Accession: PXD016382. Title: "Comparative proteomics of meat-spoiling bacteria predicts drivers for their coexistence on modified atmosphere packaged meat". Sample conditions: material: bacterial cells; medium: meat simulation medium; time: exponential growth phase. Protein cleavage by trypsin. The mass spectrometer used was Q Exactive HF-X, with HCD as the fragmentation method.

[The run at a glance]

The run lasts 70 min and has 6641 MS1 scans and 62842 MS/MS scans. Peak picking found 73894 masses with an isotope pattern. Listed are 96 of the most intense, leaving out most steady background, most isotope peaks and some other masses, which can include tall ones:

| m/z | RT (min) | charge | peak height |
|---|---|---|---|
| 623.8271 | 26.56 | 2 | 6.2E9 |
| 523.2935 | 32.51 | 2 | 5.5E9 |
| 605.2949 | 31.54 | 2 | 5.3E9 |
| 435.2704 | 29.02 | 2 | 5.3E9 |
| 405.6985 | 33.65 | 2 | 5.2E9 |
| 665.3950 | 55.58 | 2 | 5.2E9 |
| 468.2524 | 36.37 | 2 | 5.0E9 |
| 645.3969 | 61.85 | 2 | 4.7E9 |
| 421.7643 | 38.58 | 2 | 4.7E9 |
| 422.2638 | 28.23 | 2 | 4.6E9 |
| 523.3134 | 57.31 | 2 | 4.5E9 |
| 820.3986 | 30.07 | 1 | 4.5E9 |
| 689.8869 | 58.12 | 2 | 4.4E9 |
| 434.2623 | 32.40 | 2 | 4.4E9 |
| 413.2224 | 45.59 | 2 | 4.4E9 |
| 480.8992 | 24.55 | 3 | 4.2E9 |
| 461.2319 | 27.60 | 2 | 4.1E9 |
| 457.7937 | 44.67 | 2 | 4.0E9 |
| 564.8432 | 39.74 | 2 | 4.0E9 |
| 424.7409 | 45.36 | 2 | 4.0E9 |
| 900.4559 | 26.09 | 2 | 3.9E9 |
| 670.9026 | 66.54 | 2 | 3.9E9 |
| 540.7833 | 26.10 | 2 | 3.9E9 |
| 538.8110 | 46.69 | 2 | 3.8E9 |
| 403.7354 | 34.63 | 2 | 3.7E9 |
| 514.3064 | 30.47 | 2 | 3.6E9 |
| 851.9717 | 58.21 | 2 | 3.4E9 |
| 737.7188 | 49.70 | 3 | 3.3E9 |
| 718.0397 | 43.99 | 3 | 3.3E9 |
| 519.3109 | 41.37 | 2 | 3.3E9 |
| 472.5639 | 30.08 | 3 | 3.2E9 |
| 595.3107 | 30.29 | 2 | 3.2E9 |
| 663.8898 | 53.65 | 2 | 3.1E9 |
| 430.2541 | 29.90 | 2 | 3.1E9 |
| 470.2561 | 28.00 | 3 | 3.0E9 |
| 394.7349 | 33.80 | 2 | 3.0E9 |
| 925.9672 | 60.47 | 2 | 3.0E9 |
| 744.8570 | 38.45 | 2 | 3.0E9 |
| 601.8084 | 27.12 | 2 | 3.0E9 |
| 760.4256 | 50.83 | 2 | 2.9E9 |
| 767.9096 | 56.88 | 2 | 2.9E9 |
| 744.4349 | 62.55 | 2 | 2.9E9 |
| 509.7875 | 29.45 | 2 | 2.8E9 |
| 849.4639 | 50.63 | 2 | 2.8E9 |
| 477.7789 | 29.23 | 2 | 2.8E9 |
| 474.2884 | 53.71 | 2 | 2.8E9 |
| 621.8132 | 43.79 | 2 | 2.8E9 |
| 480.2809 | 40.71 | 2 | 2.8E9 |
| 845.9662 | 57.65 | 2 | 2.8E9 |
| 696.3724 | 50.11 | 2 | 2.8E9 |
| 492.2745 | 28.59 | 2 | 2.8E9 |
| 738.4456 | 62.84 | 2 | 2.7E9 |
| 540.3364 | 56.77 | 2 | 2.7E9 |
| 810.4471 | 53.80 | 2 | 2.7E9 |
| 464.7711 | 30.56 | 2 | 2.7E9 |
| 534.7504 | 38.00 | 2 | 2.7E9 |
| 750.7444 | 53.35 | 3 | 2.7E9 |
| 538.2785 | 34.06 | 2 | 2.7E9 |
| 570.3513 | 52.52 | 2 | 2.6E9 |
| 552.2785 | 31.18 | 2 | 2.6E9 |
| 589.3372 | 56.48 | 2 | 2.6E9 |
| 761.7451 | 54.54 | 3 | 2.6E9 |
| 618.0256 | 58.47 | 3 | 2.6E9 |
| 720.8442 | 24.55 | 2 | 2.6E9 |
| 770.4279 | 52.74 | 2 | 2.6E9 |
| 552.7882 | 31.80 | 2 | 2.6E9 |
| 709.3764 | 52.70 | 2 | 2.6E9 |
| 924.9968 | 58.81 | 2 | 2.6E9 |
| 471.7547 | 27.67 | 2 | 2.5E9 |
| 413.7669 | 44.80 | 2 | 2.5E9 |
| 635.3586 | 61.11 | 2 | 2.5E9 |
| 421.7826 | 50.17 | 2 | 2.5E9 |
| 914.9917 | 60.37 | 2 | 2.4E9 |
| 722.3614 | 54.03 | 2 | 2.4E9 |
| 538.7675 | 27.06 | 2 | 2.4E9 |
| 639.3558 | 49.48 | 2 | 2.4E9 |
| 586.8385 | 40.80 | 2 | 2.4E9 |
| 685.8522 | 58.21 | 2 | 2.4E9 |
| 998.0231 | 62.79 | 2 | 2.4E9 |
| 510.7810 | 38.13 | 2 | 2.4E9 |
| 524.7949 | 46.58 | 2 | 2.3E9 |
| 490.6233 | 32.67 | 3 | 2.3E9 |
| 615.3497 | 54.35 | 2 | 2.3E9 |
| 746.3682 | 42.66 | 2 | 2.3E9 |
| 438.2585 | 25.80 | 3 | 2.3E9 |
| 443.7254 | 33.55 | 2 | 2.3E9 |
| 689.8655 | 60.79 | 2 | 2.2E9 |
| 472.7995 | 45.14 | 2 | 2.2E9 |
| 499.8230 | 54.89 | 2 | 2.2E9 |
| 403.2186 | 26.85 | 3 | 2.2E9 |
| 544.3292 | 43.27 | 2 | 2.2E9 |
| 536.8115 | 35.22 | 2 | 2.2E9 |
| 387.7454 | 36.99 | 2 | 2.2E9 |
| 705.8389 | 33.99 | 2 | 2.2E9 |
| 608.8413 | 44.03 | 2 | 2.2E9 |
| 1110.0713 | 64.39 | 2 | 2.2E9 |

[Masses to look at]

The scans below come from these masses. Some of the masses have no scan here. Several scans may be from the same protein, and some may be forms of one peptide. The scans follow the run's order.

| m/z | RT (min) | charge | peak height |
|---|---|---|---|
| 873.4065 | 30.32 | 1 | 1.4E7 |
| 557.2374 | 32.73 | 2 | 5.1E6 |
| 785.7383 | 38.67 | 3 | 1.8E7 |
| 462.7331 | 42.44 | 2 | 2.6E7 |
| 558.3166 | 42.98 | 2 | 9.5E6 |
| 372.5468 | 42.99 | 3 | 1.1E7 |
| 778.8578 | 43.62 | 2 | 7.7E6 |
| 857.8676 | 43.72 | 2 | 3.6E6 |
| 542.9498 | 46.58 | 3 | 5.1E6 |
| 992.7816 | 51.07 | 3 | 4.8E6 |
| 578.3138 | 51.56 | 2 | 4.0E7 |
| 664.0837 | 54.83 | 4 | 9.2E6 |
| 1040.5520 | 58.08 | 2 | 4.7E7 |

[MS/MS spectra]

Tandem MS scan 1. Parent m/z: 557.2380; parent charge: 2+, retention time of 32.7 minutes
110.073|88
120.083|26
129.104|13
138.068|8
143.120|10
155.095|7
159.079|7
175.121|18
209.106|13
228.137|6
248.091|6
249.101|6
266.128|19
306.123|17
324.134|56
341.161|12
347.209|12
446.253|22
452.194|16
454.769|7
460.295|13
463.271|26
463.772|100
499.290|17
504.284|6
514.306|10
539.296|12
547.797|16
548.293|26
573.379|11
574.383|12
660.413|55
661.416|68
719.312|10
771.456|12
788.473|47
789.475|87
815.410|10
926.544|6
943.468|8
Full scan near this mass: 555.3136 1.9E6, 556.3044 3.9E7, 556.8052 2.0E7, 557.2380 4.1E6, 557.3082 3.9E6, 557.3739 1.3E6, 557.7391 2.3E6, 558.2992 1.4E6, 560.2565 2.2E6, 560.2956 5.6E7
Peak identities: 248.091 [y2], 719.312 [b7], 120.083 [immonium F]
Peptide candidates:
1) KMTDAN[Deamidated]GFND: low, 40%
2) something unlisted: low, 60%
From: Glycoside hydrolase family 1 protein (RAK27_00820, A0AAW9JNN0), if the peptide is right

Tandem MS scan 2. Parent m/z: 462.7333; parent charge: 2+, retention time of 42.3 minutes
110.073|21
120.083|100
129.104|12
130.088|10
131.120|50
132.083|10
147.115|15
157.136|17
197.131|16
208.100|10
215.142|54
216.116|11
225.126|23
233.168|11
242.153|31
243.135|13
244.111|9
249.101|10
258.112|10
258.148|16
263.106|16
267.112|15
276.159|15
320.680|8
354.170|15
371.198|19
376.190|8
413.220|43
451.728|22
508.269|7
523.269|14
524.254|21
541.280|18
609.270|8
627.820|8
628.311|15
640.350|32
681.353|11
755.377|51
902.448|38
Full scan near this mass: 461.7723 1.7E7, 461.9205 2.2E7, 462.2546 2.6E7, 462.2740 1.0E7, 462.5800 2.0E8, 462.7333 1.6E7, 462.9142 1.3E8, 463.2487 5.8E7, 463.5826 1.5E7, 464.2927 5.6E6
Peak identities: 147.115 [y1], 276.159 [y2], 681.353 [y5], 244.111 [b2], 130.088 [y1-NH3], 258.148 [y2-H2O], 216.116 [a2]
Peptide candidates:
1) GWEIYEK: high, 85%
2) something unlisted: very low, 15%
From: Glycoside hydrolase family 1 protein (RAK27_00820, A0AAW9JNN0)

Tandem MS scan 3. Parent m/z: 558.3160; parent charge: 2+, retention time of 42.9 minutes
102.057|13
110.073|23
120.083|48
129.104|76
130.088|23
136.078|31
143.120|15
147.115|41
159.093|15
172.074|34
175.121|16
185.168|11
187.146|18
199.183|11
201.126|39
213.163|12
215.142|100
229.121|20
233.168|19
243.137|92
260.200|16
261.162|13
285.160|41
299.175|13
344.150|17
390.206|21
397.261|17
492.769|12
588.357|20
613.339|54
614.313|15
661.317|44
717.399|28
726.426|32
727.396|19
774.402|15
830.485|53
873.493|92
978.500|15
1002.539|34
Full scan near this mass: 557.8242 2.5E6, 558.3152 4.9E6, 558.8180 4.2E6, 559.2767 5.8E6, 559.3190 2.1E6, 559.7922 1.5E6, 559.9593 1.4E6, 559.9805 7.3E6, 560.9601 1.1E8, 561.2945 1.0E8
Peak identities: 147.115 [y1], 260.200 [y2], 397.261 [y3], 613.339 [y5], 726.426 [y6], 873.493 [y7], 1002.539 [y8], 243.137 [b2], 390.206 [b3], 129.104 [y1-H2O], 130.088 [y1-NH3], 492.769 [y8-H2O^2], 215.142 [a2], 201.126 [internal-IS], 233.168 [internal-FI-CO], 261.162 [internal-FI], 102.057 [immonium E], 110.073 [immonium H], 120.083 [immonium F]
Peptide candidates:
1) IEFISEHLK: very high, 99%
From: Glycoside hydrolase family 1 protein (RAK27_00820, A0AAW9JNN0)
Likely interfering peptide: NGIIETGLAAR/2 at m/z 557.82, with 172.074 [b2], 175.121 [y1], 285.160 [b3], 588.357 [y6], 717.399 [y7], 830.485 [y8]

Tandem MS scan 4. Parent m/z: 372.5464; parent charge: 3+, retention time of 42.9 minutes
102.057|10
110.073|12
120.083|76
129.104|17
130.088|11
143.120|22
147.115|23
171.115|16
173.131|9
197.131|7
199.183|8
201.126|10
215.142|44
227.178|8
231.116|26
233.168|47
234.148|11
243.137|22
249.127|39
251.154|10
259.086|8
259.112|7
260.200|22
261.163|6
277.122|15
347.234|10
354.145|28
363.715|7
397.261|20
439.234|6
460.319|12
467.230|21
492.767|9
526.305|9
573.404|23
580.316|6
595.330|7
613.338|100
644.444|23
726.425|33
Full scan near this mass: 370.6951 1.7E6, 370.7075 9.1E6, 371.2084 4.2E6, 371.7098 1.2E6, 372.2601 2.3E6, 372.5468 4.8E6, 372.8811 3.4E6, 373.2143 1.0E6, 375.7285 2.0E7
The same neutral mass as scan 3, at another charge and at about the same time. Shared peaks include that scan's b2, y1, y2, y3, y5 and y6.
Peak identities: 147.115 [y1], 260.200 [y2], 397.261 [y3], 526.305 [y4], 613.338 [y5], 726.425 [y6], 363.715 [y6^2], 243.137 [b2], 129.104 [y1-H2O], 130.088 [y1-NH3], 595.330 [y5-H2O], 492.767 [y8-H2O^2], 215.142 [a2], 173.131 [internal-IS-CO], 201.126 [internal-IS], 233.168 [internal-FI-CO], 249.127 [internal-EF-CO], 251.154 [internal-HL], 259.112 [internal-EF-H2O], 261.163 [internal-FI], 277.122 [internal-EF], 354.145 [internal-SEH], 467.230 [internal-ISEH], 102.057 [immonium E], 110.073 [immonium H], 120.083 [immonium F]
Peptide candidates:
1) IEFISEHLK: very high, 99%
From: Glycoside hydrolase family 1 protein (RAK27_00820, A0AAW9JNN0)

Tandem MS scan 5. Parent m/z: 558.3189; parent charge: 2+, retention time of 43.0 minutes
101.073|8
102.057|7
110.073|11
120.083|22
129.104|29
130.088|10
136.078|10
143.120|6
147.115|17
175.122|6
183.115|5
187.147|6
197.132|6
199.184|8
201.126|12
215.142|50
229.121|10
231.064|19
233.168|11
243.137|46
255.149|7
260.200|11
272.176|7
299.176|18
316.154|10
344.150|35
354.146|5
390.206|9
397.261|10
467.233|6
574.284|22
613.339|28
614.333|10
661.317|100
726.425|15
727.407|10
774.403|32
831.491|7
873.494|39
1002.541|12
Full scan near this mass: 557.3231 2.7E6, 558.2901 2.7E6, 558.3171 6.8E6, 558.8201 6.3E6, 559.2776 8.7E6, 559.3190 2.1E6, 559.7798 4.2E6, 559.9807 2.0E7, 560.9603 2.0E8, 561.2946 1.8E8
Same precursor as scan 3 and at about the same time. The peaks in common include that scan's b3, y1, y2, y3, y5, y6, y7 and y8.
Peak identities: 147.115 [y1], 260.200 [y2], 397.261 [y3], 613.339 [y5], 726.425 [y6], 873.494 [y7], 1002.541 [y8], 243.137 [b2], 390.206 [b3], 129.104 [y1-H2O], 130.088 [y1-NH3], 215.142 [a2], 183.115 [internal-IS-H2O], 201.126 [internal-IS], 354.146 [internal-SEH], 467.233 [internal-ISEH], 102.057 [immonium E], 110.073 [immonium H], 120.083 [immonium F]
Peptide candidates:
1) IEFISEHLK: very high, 99%
From: Glycoside hydrolase family 1 protein (RAK27_00820, A0AAW9JNN0)
Likely interfering peptide: DDLISGMNPR/2 at m/z 559.27, with 175.122 [y1], 231.064 [b2], 272.176 [y2], 344.150 [b3], 574.284 [y5], 661.317 [y6], 774.403 [y7]

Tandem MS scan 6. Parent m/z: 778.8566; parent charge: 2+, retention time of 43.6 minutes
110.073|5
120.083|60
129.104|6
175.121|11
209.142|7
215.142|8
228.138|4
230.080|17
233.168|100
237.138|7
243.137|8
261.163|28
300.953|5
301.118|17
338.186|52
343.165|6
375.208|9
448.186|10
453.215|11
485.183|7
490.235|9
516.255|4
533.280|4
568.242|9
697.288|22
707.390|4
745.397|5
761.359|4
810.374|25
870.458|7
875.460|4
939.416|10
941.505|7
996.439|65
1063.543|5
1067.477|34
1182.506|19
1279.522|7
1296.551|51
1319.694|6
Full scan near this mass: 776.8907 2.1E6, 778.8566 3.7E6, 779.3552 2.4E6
Peak identities: 175.121 [y1], 338.186 [y2], 453.215 [y3], 568.242 [y4], 697.288 [y5], 810.374 [y6], 939.416 [y7], 996.439 [y8], 1067.477 [y9], 1182.506 [y10], 1296.551 [y11], 261.163 [b2], 375.208 [b3], 490.235 [b4], 1279.522 [y11-NH3], 233.168 [a2], 215.142 [internal-EI-CO], 228.138 [internal-IN], 230.080 [internal-ND], 243.137 [internal-EI], 301.118 [internal-NDA], 343.165 [internal-IND], 120.083 [immonium F]
Peptide candidates:
1) FINDAGEIEDDYR: very high, 99%
From: Glycoside hydrolase family 1 protein (RAK27_00820, A0AAW9JNN0)

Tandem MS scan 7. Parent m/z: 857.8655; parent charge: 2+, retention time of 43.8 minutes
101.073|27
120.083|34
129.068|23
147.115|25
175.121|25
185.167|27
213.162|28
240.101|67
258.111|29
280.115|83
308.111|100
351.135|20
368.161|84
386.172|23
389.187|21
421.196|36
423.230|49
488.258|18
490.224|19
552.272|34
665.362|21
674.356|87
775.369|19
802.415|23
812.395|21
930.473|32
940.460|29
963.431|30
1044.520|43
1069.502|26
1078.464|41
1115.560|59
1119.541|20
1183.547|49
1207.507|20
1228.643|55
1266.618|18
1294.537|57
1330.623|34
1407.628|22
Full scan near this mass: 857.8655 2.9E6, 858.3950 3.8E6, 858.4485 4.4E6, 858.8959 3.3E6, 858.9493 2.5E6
Peak identities: 175.121 [y1], 775.369 [y7], 963.431 [y9], 1078.464 [y10], 1207.507 [y11], 1294.537 [y12], 1407.628 [y13], 308.111 [b2], 421.196 [b3], 280.115 [a2], 120.083 [immonium F]
Peptide candidates:
1) C[Carbamidomethyl]FISEN[Deamidated]GMGVEGEER: very high, 99%
From: Glycoside hydrolase family 1 protein (RAK27_00820, A0AAW9JNN0)

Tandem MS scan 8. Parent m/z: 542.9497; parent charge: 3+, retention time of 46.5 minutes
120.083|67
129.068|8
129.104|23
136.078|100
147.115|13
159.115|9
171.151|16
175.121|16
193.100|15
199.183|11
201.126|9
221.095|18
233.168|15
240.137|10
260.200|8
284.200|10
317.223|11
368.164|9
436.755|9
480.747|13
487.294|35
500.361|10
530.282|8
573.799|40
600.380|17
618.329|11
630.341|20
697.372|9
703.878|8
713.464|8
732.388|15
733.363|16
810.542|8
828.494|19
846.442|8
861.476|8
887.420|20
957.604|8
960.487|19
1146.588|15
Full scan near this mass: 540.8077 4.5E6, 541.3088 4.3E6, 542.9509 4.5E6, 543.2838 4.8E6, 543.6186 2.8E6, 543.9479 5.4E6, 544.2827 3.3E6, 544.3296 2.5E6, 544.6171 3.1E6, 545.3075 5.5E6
Peak identities: 175.121 [y1], 618.329 [y5], 733.363 [y6], 846.442 [y7], 960.487 [y8], 480.747 [y8^2], 530.282 [y9^2], 1146.588 [y10], 573.799 [y10^2], 630.341 [y11^2], 703.878 [y12^2], 732.388 [y13^2], 221.095 [b2], 368.164 [b3], 193.100 [a2], 201.126 [internal-IS], 120.083 [immonium F], 136.078 [immonium Y]
Peptide candidates:
1) YGFISVNLDKEGER: very high, 99%
From: Glycoside hydrolase family 1 protein (RAK27_00820, A0AAW9JNN0)
Likely interfering peptide: GTVDILPGVSK/2 at m/z 543.32, with 147.115 [y1], 487.294 [y5], 600.380 [y6], 713.464 [y7], 828.494 [y8]

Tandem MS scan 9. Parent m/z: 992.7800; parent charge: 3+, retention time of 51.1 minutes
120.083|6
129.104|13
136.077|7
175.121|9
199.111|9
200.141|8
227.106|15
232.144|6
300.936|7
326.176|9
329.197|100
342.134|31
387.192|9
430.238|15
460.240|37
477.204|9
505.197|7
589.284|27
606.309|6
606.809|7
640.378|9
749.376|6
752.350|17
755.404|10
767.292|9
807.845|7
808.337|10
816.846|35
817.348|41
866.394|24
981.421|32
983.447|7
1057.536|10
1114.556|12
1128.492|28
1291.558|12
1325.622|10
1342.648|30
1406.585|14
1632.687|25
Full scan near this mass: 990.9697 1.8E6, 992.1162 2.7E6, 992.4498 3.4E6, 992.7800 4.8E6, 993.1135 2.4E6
Peak identities: 175.121 [y1], 232.144 [y2], 329.197 [y3], 460.240 [y4], 589.284 [y5], 752.350 [y6], 866.394 [y7], 981.421 [y8], 1128.492 [y9], 1291.558 [y10], 1406.585 [y11], 1632.687 [y13], 816.846 [y13^2], 200.141 [b2], 430.238 [b4], 640.378 [b6], 755.404 [b7], 1057.536 [b10], 1114.556 [b11], 606.309 [b12^2], 1342.648 [b13], 807.845 [y13-H2O^2], 808.337 [y13-NH3^2], 1325.622 [b13-NH3], 199.111 [internal-TP], 227.106 [internal-PE], 326.176 [internal-PID], 342.134 [internal-PED], 505.197 [internal-PEDY], 120.083 [immonium F], 136.077 [immonium Y], 606.809 [b12^2 13C], 817.348 [y13^2 13C]
Peptide candidates:
1) AKETPIDSTNGPMPEDYFDNYEMPGR picked at isotope +2: very high, 99%
From: Glycoside hydrolase family 1 protein (RAK27_00820, A0AAW9JNN0)

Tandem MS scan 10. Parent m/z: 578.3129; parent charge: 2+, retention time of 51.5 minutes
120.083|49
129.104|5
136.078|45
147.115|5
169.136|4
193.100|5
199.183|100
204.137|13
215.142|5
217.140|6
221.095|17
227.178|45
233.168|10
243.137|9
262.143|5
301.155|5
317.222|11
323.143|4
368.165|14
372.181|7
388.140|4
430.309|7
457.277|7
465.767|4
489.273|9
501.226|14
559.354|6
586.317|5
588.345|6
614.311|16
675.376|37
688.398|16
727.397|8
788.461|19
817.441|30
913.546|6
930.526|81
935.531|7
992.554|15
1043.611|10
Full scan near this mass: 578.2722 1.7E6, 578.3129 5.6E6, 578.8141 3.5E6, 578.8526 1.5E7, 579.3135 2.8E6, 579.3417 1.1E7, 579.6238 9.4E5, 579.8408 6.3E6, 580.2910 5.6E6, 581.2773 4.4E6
Compared with scan 8, this peptide measures about 471.22 Da lighter. Recurring here: that scan's b2 and b3. Shifted by that mass: that scan's y5 to 147.115 (y1 here), y6 to 262.143 (y2 here), y8 to 489.273 (y4 here), y10 to 675.376 (y6 here).
Peak identities: 147.115 [y1], 262.143 [y2], 489.273 [y4], 588.345 [y5], 675.376 [y6], 788.461 [y7], 935.531 [y8], 992.554 [y9], 221.095 [b2], 368.165 [b3], 129.104 [y1-H2O], 193.100 [a2], 301.155 [internal-SVN], 120.083 [immonium F], 136.078 [immonium Y]
Peptide candidates:
1) YGFISVNLDK: very high, 99%
From: Glycoside hydrolase family 1 protein (RAK27_00820, A0AAW9JNN0)

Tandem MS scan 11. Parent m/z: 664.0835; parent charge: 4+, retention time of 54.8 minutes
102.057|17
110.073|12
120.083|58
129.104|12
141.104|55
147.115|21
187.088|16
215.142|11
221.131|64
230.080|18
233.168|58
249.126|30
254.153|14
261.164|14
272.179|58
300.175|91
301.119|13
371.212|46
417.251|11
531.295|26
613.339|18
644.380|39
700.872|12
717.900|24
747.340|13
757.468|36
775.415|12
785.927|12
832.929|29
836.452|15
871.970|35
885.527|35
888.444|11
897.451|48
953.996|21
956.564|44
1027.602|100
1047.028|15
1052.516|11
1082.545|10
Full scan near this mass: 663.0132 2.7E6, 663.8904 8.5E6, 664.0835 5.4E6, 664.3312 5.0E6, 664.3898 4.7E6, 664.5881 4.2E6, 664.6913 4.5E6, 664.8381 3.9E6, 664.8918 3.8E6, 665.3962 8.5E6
Peak identities: 147.115 [y1], 613.339 [y5], 717.900 [y11^2], 775.415 [y12^2], 832.929 [y13^2], 897.451 [y14^2], 953.996 [y15^2], 1047.028 [y17^2], 1082.545 [y18^2], 261.164 [b2], 747.340 [b7], 129.104 [y1-H2O], 888.444 [y14-H2O^2], 233.168 [a2], 301.119 [internal-NDA], 102.057 [immonium E], 110.073 [immonium H], 120.083 [immonium F]
Peptide candidates:
1) FINDAGEIEDDYRIEFISEHLK: high, 90%
From: Glycoside hydrolase family 1 protein (RAK27_00820, A0AAW9JNN0)
Likely interfering peptide: LWAAQLINAAQK/2 at m/z 663.89, with 300.175 [b2], 371.212 [b3], 417.251 [y4], 531.295 [y5], 644.380 [y6], 757.468 [y7], 885.527 [y8], 956.564 [y9], 1027.602 [y10]

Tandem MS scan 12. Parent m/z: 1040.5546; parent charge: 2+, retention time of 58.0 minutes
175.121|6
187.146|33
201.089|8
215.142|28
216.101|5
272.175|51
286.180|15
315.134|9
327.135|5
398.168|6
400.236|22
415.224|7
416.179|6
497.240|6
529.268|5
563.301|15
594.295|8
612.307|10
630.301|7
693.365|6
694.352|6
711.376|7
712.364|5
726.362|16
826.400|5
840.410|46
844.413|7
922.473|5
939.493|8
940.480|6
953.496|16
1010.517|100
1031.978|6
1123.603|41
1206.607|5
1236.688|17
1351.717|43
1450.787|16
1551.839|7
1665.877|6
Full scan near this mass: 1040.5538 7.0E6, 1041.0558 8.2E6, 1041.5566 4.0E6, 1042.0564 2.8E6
Peak identities: 175.121 [y1], 272.175 [y2], 400.236 [y3], 563.301 [y4], 726.362 [y5], 840.410 [y6], 953.496 [y7], 1010.517 [y8], 1123.603 [y9], 1236.688 [y10], 1351.717 [y11], 1450.787 [y12], 1551.839 [y13], 1665.877 [y14], 215.142 [b2], 286.180 [b3], 415.224 [b4], 529.268 [b5], 844.413 [b8], 612.307 [b6-H2O], 711.376 [b7-H2O], 712.364 [b7-NH3], 826.400 [b8-H2O], 939.493 [b9-H2O], 940.480 [b9-NH3], 187.146 [a2], 201.089 [internal-AE], 216.101 [internal-NT], 315.134 [internal-AEN], 416.179 [internal-AENT]
Peptide candidates:
1) TIAENTVDLLGINYYQPR: very high, 99%
From: Glycoside hydrolase family 1 protein (RAK27_00820, A0AAW9JNN0)

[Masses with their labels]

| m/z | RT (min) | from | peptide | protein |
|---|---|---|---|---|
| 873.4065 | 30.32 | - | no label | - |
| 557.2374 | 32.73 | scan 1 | KMTDAN[Deamidated]GFND (only a guess) | Glycoside hydrolase family 1 protein (A0AAW9JNN0), if the peptide is right |
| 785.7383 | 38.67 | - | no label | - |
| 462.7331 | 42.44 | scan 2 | GWEIYEK | Glycoside hydrolase family 1 protein (A0AAW9JNN0) |
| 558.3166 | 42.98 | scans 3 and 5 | IEFISEHLK | Glycoside hydrolase family 1 protein (A0AAW9JNN0) |
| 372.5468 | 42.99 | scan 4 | IEFISEHLK | Glycoside hydrolase family 1 protein (A0AAW9JNN0) |
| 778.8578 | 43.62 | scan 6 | FINDAGEIEDDYR | Glycoside hydrolase family 1 protein (A0AAW9JNN0) |
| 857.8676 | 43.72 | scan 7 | C[Carbamidomethyl]FISEN[Deamidated]GMGVEGEER | Glycoside hydrolase family 1 protein (A0AAW9JNN0) |
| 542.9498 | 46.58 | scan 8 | YGFISVNLDKEGER | Glycoside hydrolase family 1 protein (A0AAW9JNN0) |
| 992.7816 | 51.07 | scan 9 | AKETPIDSTNGPMPEDYFDNYEMPGR picked at isotope +2 | Glycoside hydrolase family 1 protein (A0AAW9JNN0) |
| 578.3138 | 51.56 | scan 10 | YGFISVNLDK | Glycoside hydrolase family 1 protein (A0AAW9JNN0) |
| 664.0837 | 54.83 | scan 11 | FINDAGEIEDDYRIEFISEHLK | Glycoside hydrolase family 1 protein (A0AAW9JNN0) |
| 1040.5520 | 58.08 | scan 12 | TIAENTVDLLGINYYQPR | Glycoside hydrolase family 1 protein (A0AAW9JNN0) |

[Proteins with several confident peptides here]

- Scans 2, 3, 4, 5, 6, 7, 8, 9, 10, 11 and 12: 9 peptides of Glycoside hydrolase family 1 protein (RAK27_00820, A0AAW9JNN0). These scans cover residues 285-302, 306-331, 338-344, 362-398 and 432-445 of its 465 residues. Scan 1 may belong here too.